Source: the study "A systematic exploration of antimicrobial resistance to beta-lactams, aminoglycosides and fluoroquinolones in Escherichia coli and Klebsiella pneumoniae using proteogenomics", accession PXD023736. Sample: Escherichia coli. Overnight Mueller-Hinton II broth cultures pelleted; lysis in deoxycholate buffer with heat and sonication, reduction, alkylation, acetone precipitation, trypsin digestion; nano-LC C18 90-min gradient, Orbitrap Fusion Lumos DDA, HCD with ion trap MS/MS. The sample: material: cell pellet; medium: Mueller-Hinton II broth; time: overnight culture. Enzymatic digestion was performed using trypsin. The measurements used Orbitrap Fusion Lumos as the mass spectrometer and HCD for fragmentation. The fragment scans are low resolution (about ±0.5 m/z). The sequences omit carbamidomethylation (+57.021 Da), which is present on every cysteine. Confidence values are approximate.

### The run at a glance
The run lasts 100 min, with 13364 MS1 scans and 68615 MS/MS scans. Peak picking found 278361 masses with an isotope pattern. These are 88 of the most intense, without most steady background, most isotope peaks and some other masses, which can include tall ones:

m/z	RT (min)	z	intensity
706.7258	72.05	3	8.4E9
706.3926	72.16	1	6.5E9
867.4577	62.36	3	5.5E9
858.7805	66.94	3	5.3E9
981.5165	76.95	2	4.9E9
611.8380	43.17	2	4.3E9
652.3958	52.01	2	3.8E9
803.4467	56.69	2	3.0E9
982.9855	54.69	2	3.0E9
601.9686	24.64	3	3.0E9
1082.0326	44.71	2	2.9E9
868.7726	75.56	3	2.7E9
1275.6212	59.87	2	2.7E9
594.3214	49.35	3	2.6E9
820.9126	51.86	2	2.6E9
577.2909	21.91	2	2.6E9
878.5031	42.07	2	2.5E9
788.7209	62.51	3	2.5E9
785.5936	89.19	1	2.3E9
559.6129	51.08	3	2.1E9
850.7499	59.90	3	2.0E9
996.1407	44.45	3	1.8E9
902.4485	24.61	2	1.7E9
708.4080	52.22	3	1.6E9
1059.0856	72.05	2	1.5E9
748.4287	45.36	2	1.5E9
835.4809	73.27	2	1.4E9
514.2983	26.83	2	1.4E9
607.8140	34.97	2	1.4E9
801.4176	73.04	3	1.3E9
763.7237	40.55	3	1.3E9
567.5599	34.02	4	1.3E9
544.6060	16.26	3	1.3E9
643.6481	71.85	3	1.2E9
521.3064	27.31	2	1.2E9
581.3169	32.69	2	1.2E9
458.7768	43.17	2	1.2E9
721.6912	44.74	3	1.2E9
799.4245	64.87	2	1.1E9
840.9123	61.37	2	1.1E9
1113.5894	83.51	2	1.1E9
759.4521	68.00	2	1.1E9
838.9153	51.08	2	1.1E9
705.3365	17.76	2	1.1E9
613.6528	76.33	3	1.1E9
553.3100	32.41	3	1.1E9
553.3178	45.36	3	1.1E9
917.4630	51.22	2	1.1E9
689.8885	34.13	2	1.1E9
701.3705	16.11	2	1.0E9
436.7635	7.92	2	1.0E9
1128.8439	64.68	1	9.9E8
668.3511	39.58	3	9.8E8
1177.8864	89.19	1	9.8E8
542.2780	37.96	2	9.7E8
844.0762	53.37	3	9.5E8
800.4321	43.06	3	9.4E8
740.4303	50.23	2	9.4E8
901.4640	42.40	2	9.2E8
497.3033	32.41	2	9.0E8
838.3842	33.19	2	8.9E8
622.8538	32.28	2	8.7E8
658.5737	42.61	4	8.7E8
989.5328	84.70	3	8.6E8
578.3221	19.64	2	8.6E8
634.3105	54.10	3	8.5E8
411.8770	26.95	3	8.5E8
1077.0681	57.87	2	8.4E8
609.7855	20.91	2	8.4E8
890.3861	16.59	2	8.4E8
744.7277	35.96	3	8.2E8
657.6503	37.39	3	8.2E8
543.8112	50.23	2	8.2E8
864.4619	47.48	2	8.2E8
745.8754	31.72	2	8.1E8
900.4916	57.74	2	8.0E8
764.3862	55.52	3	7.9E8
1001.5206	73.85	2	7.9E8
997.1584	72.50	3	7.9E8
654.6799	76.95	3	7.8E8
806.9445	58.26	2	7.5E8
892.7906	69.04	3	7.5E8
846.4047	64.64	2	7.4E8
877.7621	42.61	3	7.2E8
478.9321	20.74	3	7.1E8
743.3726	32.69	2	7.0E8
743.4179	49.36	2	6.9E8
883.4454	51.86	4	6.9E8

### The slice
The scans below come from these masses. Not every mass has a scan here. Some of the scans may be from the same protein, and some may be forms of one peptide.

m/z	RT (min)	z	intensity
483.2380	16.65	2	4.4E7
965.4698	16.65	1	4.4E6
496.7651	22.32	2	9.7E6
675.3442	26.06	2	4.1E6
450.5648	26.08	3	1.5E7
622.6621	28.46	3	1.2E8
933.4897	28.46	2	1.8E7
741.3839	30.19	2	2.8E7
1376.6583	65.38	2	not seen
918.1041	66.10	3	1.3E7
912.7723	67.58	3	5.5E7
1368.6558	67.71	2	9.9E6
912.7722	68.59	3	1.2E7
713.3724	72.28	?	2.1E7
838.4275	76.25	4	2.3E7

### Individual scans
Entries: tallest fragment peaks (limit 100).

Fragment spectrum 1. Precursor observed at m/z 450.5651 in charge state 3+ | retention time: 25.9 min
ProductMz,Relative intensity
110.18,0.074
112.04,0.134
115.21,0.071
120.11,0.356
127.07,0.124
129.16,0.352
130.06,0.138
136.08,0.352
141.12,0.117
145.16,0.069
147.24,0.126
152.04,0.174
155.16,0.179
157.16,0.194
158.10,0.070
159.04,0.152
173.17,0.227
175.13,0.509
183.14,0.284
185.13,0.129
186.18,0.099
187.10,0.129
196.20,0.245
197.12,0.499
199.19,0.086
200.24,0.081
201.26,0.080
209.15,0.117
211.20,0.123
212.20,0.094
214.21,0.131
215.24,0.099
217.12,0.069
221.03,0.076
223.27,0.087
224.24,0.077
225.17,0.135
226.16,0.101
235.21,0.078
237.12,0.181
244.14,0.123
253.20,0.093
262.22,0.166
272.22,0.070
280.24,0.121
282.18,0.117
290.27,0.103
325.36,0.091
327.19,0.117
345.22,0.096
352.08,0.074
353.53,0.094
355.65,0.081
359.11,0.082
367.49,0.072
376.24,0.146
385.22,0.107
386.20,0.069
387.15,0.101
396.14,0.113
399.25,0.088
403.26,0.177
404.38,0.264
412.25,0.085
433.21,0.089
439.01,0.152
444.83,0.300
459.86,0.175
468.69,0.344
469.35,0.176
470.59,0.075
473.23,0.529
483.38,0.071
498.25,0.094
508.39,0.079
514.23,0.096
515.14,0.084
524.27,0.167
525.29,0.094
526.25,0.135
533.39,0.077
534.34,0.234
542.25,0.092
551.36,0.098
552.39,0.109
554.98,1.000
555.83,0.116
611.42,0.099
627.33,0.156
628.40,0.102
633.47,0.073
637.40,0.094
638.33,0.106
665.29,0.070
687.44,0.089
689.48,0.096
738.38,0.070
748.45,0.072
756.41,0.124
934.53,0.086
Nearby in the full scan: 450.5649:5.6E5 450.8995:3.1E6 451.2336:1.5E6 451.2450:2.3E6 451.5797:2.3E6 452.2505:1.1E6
Assignments: y1 (175.13) | y2 (290.27) | y3 (403.26) | y6(2+) (404.38) | y7(2+) (468.69) | y9(2+) (554.98) | y10(2+) (611.42) | y1-18 (157.16) | y3-18 (385.22) | b2-17 (225.17) | b3-17 (282.18) | a2 (214.21) | b7(2+) or b4-18 (396.14) | precursor-18(3+) (444.83) | F immonium (120.11)
Assignment: QLGDETFRLDR
How sure: 99%
Also possible: -
Source protein: Beta-lactamase (blaCTX-M-15, A0A348AW30)

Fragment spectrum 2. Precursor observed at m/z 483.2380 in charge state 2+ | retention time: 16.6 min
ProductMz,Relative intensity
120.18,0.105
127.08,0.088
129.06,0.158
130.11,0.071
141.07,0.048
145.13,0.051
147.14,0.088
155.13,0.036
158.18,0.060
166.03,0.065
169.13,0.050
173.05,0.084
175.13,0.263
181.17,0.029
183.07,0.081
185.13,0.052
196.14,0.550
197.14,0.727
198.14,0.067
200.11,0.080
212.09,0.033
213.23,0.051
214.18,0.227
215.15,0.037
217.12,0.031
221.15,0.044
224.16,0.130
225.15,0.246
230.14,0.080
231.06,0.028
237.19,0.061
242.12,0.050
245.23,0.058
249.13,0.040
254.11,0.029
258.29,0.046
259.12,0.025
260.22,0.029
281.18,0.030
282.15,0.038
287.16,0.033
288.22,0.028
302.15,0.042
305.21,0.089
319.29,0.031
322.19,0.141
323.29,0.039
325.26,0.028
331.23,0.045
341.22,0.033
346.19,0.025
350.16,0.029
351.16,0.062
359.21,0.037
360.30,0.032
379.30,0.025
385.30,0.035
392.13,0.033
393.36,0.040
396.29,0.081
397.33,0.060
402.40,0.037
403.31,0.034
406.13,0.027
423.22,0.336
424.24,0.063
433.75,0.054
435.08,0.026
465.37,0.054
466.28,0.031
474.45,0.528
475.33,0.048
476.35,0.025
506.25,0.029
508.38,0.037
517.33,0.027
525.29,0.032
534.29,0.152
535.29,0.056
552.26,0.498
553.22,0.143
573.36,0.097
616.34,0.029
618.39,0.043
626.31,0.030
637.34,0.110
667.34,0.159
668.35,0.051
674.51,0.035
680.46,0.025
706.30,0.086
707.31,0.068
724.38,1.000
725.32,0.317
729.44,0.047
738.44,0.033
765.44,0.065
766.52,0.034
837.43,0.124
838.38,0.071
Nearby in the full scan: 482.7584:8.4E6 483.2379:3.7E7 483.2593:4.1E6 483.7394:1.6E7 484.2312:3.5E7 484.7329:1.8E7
Assignments: y1 (175.13) | y2 (322.19) | y3 (423.22) | y4 (552.26) | y5 (667.34) | y6 (724.38) | y7 (837.43) | b2 (242.12) | y2-17 (305.21) | y4-18 (534.29) | y6-18 (706.30) | b2-18 (224.16) | b2-17 (225.15) | b3-18 (281.18) | b3-17 (282.15) | b4-18 (396.29) | b5-18 (525.29) | b6-18 (626.31) | a2 (214.18) | precursor-18(2+) (474.45) | F immonium (120.18) | y3 iso1 (424.24) | y4 iso1 (553.22) | y5 iso1 (668.35) | y6 iso1 (725.32) | y7 iso1 (838.38)
Assignment: QLGDETFR
How sure: 99%
Also possible: -
Source protein: Beta-lactamase (blaCTX-M-15, A0A348AW30)

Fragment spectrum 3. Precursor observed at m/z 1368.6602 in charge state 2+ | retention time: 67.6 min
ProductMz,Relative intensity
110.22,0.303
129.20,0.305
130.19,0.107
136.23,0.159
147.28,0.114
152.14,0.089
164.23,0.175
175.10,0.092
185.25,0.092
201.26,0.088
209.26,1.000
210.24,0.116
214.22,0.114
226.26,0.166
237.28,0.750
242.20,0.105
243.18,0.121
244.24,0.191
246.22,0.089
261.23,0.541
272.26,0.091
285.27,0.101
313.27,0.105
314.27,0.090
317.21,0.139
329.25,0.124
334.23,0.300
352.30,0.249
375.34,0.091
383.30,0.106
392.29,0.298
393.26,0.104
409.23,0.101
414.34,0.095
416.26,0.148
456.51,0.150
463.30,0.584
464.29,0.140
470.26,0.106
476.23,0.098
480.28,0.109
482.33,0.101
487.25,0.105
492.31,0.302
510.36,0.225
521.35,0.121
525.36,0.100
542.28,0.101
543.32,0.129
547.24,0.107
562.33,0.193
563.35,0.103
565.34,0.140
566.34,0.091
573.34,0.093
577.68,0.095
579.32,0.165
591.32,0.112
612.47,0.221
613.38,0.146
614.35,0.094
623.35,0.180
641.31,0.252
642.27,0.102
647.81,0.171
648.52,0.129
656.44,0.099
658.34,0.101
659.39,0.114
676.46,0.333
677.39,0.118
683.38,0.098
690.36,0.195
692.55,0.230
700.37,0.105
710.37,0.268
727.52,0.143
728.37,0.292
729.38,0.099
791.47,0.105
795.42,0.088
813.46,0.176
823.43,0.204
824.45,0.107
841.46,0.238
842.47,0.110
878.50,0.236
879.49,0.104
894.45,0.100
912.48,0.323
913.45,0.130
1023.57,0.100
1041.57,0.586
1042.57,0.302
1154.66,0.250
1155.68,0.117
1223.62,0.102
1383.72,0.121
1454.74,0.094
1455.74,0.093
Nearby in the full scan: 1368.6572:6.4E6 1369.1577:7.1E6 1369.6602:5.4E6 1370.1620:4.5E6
Assignments: y1 (147.28) | y2 (261.23) | y4 (463.30) | y5 (562.33) | y6 (676.46) | y7 (791.47) | y8 (878.50) | b2 (237.28) | b3 (352.30) | b4 (409.23) | b5 (510.36) | b6 (641.31) | b7 (728.37) | b8 (841.46) | b9 (912.48) | b11 (1154.66) | b14 (1383.72) | b15 (1454.74) | y1-18 (129.20) | y2-17 (244.24) | y6-17 (659.39) | b3-18 (334.23) | b5-18 (492.31) | b6-18 (623.35) | b7-18 (710.37) | b8-18 (823.43) | b9-18 (894.45) | b12-18 (1223.62) | a2 (209.26) | a5 (482.33) | a7 (700.37) | a8 (813.46) | y3 or b4-17 (392.29) | b10-18 or y9-18 (1023.57) | y9 or b10 (1041.57) | Y immonium (136.23) | y4 iso1 (464.29) | b6 iso1 (642.27) | y6 iso1 (677.39) | b7 iso1 (729.38) | b8 iso1 (842.47) | y8 iso1 (879.49) | b9 iso1 (913.45) | b11 iso1 (1155.68) | b15 iso1 (1455.74)
Assignment: HVN[Deamidated]GTMSLAELSAAALQYSDNVAMNK
How sure: 98%
Also possible: -
Source protein: Beta-lactamase (blaCTX-M-15, A0A348AW30)

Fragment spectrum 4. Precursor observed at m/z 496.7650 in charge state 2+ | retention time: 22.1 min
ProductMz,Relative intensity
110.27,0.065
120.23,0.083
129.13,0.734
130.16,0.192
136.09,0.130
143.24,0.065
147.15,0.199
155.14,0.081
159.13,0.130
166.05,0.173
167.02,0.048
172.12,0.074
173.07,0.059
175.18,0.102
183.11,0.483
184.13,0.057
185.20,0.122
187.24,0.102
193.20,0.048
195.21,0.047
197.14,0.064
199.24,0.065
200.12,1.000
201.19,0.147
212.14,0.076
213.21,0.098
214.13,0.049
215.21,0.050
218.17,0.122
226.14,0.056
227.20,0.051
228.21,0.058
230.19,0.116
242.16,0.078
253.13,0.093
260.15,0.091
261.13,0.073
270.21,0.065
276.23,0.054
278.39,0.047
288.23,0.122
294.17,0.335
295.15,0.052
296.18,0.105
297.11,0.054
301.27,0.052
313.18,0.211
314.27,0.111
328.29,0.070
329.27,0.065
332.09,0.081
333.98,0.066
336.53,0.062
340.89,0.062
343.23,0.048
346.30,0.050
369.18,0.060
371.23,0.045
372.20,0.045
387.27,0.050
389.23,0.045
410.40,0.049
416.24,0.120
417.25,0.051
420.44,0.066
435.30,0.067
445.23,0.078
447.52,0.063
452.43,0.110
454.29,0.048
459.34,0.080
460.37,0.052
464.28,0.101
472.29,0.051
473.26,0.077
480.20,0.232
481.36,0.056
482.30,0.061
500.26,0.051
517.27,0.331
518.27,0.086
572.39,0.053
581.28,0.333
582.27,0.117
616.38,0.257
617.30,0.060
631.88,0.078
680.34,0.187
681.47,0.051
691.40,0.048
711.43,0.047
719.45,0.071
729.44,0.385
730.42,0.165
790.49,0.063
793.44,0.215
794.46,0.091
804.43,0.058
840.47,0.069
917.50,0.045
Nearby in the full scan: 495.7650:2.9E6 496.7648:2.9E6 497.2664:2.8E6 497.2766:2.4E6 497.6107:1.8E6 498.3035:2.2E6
Assignments: y1 (147.15) | y2 (294.17) | y3 (480.20) | y4 (581.28) | y5 (680.34) | y6 (793.44) | b2 (200.12) | b3 (313.18) | y1-18 (129.13) | y7-18(2+) (452.43) | b2-17 (183.11) | b3-17 (296.18) | a2 (172.12) | W immonium (159.13) | y3 iso1 (481.36) | y4 iso1 (582.27) | y6 iso1 (794.46)
Assignment: AQLVTWM[Oxidation]K
How sure: 99%
Also possible: -
Source protein: Beta-lactamase (blaCTX-M-15, A0A348AW30)

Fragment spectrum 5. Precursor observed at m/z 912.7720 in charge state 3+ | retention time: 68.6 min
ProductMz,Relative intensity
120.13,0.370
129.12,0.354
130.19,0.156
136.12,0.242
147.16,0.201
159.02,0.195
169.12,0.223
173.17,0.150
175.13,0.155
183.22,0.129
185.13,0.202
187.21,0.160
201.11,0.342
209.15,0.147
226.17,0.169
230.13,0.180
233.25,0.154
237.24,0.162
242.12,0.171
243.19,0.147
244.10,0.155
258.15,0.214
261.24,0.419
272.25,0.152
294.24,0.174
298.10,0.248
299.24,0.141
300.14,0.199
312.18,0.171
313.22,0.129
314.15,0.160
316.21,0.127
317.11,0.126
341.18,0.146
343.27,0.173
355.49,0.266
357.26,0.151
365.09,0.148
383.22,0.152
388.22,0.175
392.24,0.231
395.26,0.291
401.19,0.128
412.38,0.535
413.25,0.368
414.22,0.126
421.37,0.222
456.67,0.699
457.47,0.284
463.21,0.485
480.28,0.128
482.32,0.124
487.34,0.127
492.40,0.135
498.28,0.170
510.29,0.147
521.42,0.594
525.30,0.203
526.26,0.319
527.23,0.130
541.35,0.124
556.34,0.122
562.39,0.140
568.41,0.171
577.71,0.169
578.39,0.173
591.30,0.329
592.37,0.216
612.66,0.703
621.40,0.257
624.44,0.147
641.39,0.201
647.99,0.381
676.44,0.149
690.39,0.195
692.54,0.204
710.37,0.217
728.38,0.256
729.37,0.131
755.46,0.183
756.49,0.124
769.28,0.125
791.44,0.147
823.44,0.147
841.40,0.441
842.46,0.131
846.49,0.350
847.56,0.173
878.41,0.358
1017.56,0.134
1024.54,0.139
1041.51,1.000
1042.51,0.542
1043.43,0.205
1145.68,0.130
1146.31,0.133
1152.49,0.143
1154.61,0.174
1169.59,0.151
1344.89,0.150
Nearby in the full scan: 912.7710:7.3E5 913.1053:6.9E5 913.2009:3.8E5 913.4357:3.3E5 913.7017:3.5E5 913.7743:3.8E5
Same neutral mass as scan 3, in a different charge state. The peaks in common include that scan's b11, y1, y2, y4, y5, y6, y7 and y8.
Assignments: y1 (147.16) | y2 (261.24) | y3 (392.24) | y4 (463.21) | y5 (562.39) | y6 (676.44) | y7 (791.44) | y8 (878.41) | y10 (1169.59) | b2 (237.24) | b5 (510.29) | b6 (641.39) | b7 (728.38) | b8 (841.40) | b8(2+) (421.37) | b9(2+) (456.67) | b11 (1154.61) | b12(2+) (621.40) | b14(2+) (692.54) | y1-18 (129.12) | y10-17 (1152.49) | b7-18 (710.37) | b8-18 (823.44) | b13-18(2+) (647.99) | a2 (209.15) | a5 (482.32) | b10(2+) or y9(2+) (521.42) | y9 or b10 (1041.51) | Y immonium (136.12) | b7 iso1 (729.37) | b8 iso1 (842.46)
Assignment: HVN[Deamidated]GTMSLAELSAAALQYSDNVAMNK
How sure: 95%
Also possible: -
Source protein: Beta-lactamase (blaCTX-M-15, A0A348AW30)

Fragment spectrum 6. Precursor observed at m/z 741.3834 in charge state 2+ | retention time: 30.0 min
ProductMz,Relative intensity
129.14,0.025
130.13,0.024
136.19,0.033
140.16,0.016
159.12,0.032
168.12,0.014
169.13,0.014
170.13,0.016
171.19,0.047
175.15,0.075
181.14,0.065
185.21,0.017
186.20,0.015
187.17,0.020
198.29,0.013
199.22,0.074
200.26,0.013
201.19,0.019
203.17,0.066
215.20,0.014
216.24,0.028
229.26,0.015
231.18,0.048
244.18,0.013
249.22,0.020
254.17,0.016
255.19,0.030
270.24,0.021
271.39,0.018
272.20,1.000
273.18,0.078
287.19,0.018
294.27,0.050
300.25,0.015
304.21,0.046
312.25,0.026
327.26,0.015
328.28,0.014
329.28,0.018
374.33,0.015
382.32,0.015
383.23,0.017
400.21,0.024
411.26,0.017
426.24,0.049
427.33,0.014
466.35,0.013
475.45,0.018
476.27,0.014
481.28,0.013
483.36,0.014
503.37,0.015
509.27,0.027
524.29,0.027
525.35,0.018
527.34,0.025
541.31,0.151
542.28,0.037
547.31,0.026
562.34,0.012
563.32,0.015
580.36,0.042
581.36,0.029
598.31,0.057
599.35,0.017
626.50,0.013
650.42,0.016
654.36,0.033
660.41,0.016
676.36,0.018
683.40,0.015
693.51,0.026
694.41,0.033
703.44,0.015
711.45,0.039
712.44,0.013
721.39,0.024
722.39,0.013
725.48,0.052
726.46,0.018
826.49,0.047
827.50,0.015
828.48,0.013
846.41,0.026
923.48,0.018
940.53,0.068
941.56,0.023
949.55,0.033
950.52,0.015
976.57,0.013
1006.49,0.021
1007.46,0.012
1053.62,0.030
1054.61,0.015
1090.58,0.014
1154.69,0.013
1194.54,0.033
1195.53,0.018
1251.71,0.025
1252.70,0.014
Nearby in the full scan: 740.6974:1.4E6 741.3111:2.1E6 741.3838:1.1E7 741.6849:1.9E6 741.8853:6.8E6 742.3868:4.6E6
Assignments: y1 (175.15) | y2 (272.20) | y5 (541.31) | y6 (654.36) | y7 (725.48) | y8 (826.49) | y9 (940.53) | y10 (1053.62) | y10(2+) (527.34) | y12 (1251.71) | b2 (231.18) | b5 (542.28) | b9 (941.56) | y2-17 (255.19) | y4-18 (426.24) | a2 (203.17) | y4-18 iso1 (427.33) | y7 iso1 (726.46) | y8 iso1 (827.50) | y10 iso1 (1054.61) | y12 iso1 (1252.70)
Assignment: TEPTLNTAIPGDPR
How sure: 99%
Also possible: -
Source protein: Beta-lactamase (blaCTX-M-15, A0A348AW30)

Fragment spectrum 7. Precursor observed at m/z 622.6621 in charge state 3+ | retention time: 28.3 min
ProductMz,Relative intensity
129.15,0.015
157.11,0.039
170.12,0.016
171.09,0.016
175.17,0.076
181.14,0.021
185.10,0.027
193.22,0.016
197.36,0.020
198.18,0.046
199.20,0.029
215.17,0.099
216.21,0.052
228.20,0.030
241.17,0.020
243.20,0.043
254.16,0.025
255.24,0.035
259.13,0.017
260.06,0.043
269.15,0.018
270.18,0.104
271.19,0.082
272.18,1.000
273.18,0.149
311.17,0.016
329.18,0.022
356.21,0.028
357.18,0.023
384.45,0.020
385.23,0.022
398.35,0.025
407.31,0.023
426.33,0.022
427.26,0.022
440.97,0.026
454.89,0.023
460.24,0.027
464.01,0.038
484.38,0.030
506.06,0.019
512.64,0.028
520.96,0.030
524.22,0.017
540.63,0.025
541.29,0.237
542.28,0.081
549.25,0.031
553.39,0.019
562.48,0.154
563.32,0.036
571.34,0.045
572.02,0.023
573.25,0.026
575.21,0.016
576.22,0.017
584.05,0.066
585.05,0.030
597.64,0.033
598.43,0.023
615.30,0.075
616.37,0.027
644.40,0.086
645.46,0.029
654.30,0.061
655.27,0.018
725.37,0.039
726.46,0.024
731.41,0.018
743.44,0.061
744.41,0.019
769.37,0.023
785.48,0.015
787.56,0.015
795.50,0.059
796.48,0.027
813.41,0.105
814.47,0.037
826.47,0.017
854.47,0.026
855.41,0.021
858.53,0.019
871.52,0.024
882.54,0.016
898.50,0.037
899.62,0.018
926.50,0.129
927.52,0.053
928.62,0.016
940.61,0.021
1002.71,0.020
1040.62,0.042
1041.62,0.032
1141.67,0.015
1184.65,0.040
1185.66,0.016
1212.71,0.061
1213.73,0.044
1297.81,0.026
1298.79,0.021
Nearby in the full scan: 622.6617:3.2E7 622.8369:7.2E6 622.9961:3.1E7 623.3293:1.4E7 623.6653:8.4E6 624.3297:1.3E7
Relative to scan 6, this peptide measures about 384.21 Da heavier. The peaks in common include that scan's y1, y2, y5, y7, y8 and y9. Moved by the same mass: scan 6's b2 to 615.30 (b5 here), b5 to 926.50 (b8 here).
Assignments: y1 (175.17) | y2 (272.18) | y5 (541.29) | y7 (725.37) | y8 (826.47) | y9 (940.61) | b3 (385.23) | b5 (615.30) | b7 (813.41) | b8 (926.50) | b9 (1040.62) | b9(2+) (520.96) | b10(2+) (571.34) | b11 (1212.71) | y1-18 (157.11) | y2-18 (254.16) | b7-18 (795.50) | b10-18(2+) (562.48) | y5 iso1 (542.28) | b5 iso1 (616.37) | y7 iso1 (726.46) | b7 iso1 (814.47) | b8 iso1 (927.52) | b9 iso1 (1041.62) | b11 iso1 (1213.73)
Assignment: LDRTEPTLNTAIPGDPR
How sure: 99%
Also possible: -
Source protein: Beta-lactamase (blaCTX-M-15, A0A348AW30)

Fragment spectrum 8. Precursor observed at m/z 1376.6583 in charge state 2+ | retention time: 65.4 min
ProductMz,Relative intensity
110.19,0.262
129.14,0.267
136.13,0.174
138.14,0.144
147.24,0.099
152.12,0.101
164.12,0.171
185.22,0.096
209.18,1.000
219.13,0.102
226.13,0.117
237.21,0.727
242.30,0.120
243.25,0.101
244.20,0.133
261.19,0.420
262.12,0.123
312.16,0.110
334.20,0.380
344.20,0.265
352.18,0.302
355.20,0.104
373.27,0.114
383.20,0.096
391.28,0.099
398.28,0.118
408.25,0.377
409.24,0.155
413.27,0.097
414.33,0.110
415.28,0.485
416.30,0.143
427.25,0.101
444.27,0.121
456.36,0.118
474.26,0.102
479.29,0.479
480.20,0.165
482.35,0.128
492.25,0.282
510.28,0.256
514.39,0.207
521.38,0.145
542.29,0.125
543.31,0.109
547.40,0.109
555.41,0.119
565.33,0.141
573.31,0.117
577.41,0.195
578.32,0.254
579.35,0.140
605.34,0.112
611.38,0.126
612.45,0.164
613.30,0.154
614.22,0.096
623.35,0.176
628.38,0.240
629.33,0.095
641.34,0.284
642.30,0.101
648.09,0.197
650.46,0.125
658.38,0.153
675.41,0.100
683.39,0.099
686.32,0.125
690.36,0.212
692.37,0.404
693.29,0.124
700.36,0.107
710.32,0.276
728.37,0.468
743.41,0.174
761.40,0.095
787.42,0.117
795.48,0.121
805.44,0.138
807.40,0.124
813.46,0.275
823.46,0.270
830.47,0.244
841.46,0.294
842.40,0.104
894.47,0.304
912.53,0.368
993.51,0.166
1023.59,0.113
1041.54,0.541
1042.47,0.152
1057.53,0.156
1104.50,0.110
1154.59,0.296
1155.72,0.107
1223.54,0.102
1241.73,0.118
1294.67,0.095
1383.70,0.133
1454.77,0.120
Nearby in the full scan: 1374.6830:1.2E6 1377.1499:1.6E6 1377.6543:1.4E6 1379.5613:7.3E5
Relative to scan 3, the neutral mass is about 16.00 Da heavier. Recurring here: scan 3's b7, b8, b9, b11, b14, b15, y1 and y2. Shifted by that mass: that scan's y4 to 479.29, y5 to 578.32, y6 to 692.37, y7 to 807.40, y8 to 894.47.
Assignments: y1 (147.24) | y2 (261.19) | y3 (408.25) | y4 (479.29) | y5 (578.32) | y6 (692.37) | y7 (807.40) | y8 (894.47) | y9 (1057.53) | b2 (237.21) | b3 (352.18) | b4 (409.24) | b5 (510.28) | b6 (641.34) | b7 (728.37) | b8 (841.46) | b9 (912.53) | b10 (1041.54) | b11 (1154.59) | b12 (1241.73) | b14 (1383.70) | b15 (1454.77) | y1-18 (129.14) | y2-17 (244.20) | y6-17 (675.41) | b2-18 (219.13) | b3-18 (334.20) | b5-18 (492.25) | b6-18 (623.35) | b7-18 (710.32) | b8-18 (823.46) | b10-18 (1023.59) | b12-18 (1223.54) | b13-18 (1294.67) | a2 (209.18) | a5 (482.35) | a7 (700.36) | a8 (813.46) | b4-18 or y3-17 (391.28) | Y immonium (136.13) | y4 iso1 (480.20) | b6 iso1 (642.30) | y6 iso1 (693.29) | b8 iso1 (842.40) | b10 iso1 (1042.47) | b11 iso1 (1155.72)
Assignment: HVN[Deamidated]GTMSLAELSAAALQYSDNVAM[Oxidation]NK
How sure: 99%
Also possible: -
Source protein: Beta-lactamase (blaCTX-M-15, A0A348AW30)

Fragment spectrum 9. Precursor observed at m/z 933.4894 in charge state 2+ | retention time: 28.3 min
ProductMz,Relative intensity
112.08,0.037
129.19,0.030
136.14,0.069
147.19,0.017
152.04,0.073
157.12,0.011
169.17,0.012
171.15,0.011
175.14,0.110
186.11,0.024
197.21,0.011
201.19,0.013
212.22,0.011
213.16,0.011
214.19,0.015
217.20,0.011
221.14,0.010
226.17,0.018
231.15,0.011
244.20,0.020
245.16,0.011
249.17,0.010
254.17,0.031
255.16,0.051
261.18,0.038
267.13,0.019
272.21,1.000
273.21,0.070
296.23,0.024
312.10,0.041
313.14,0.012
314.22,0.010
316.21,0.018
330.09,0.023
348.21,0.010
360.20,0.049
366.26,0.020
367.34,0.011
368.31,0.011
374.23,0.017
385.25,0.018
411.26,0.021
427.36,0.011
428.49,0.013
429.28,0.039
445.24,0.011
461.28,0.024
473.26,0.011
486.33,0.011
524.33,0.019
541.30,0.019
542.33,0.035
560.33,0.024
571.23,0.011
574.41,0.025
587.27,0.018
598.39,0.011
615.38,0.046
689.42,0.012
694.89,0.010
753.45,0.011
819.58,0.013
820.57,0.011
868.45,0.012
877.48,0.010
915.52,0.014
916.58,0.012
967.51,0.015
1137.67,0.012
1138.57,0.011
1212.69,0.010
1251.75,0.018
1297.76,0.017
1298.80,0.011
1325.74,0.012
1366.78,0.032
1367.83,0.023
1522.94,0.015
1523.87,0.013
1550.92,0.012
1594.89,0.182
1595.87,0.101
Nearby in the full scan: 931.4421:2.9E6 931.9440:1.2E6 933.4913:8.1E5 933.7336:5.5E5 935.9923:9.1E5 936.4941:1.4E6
The same neutral mass as scan 7, in a different charge state and at about the same time. Shared peaks include scan 7's b5, y1 and y2.
Assignments: y1 (175.14) | y2 (272.21) | b5 (615.38) | b15 (1594.89) | y2-18 (254.17) | y2-17 (255.16) | b15 iso1 (1595.87)
Assignment: LDRTEPTLNTAIPGDPR
How sure: 99%
Also possible: -
Source protein: Beta-lactamase (blaCTX-M-15, A0A348AW30)

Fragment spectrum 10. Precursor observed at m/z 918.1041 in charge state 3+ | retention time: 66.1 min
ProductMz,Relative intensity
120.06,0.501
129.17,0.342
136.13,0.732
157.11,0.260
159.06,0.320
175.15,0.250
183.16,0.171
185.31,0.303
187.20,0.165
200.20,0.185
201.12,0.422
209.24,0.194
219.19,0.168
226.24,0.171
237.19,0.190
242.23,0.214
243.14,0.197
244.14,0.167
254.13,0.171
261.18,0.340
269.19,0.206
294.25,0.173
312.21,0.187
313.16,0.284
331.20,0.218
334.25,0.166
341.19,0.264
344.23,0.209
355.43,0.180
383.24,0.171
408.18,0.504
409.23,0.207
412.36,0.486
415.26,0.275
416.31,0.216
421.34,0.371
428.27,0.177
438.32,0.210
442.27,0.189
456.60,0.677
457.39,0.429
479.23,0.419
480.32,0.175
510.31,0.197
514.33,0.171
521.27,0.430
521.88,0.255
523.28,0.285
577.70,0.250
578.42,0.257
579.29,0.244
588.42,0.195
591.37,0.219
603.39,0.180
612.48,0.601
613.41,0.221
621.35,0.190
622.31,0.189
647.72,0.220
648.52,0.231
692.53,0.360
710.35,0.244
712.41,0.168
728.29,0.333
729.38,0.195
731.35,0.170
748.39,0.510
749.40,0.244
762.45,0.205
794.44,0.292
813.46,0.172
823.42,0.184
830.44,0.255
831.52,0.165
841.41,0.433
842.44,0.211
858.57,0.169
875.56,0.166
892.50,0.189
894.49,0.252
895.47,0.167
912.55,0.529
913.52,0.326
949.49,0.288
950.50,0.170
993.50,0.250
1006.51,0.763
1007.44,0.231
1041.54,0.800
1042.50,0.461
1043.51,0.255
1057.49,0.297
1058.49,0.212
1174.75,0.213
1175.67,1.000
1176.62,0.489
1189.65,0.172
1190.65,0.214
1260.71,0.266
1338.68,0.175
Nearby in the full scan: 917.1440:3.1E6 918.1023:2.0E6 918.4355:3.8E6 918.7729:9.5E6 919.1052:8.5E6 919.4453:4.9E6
Same neutral mass as scan 8, at another charge. Shared peaks include scan 8's b7, b8, b10, y2, y3, y4, y8 and y9.
Assignments: y2 (261.18) | y3 (408.18) | y4 (479.23) | y8 (894.49) | y9 (1057.49) | b2 (237.19) | b5 (510.31) | b7 (728.29) | b8 (841.41) | b8(2+) (421.34) | b10 (1041.54) | b10(2+) (521.27) | b12(2+) (621.35) | b14(2+) (692.53) | y1-18 (129.17) | b2-18 (219.19) | b7-18 (710.35) | b8-18 (823.42) | a2 (209.24) | a8 (813.46) | Y immonium (136.13) | y4 iso1 (480.32) | b7 iso1 (729.38) | b8 iso1 (842.44) | b10 iso1 (1042.50) | y9 iso1 (1058.49)
Assignment: HVN[Deamidated]GTMSLAELSAAALQYSDNVAM[Oxidation]NK
How sure: 95%
Also possible: -
Source protein: Beta-lactamase (blaCTX-M-15, A0A348AW30)

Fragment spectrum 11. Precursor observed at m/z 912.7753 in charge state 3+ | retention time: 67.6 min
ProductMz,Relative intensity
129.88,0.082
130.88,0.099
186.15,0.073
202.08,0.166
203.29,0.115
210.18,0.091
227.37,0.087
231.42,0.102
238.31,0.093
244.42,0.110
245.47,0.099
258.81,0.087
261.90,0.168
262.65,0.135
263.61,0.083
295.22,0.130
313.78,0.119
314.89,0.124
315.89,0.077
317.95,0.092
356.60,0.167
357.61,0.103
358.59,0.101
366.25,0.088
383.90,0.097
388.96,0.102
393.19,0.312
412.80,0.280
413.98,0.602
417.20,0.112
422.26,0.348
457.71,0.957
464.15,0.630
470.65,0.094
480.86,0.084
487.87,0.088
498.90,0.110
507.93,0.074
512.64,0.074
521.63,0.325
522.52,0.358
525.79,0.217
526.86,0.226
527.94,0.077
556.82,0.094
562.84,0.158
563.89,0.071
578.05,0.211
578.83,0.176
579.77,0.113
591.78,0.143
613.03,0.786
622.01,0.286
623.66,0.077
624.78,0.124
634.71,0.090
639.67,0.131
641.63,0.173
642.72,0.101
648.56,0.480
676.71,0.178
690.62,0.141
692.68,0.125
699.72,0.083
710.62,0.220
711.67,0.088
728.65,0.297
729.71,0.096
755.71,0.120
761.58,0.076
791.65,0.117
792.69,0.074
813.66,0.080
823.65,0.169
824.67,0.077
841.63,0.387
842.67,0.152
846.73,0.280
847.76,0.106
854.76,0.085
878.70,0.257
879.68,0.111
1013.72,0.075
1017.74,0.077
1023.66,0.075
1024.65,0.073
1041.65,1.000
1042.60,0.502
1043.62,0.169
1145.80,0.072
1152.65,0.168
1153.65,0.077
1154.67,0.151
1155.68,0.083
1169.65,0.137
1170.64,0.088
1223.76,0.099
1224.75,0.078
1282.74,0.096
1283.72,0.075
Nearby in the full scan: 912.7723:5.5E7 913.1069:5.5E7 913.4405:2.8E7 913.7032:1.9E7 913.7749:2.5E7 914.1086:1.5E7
Assignments: -
Assignment: not identified

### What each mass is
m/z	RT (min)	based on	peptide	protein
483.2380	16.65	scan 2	QLGDETFR	blaCTX-M-15
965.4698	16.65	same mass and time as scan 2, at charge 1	QLGDETFR	blaCTX-M-15
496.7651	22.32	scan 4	AQLVTWM[Oxidation]K	blaCTX-M-15
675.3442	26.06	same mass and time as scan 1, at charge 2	QLGDETFRLDR	blaCTX-M-15
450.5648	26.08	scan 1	QLGDETFRLDR	blaCTX-M-15
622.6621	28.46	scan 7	LDRTEPTLNTAIPGDPR	blaCTX-M-15
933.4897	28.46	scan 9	LDRTEPTLNTAIPGDPR	blaCTX-M-15
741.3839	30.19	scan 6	TEPTLNTAIPGDPR	blaCTX-M-15
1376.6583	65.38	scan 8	HVN[Deamidated]GTMSLAELSAAALQYSDNVAM[Oxidation]NK	blaCTX-M-15
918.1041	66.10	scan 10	HVN[Deamidated]GTMSLAELSAAALQYSDNVAM[Oxidation]NK	blaCTX-M-15
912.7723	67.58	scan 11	no label	-
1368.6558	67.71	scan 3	HVN[Deamidated]GTMSLAELSAAALQYSDNVAMNK	blaCTX-M-15
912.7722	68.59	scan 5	HVN[Deamidated]GTMSLAELSAAALQYSDNVAMNK	blaCTX-M-15
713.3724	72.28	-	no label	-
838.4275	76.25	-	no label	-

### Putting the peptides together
- Scans 1, 2, 3, 4, 5, 6, 7, 8, 9 and 10: 6 peptides of Beta-lactamase (blaCTX-M-15, A0A348AW30). These scans cover residues 115-140, 157-181 and 208-215 of its 291 residues.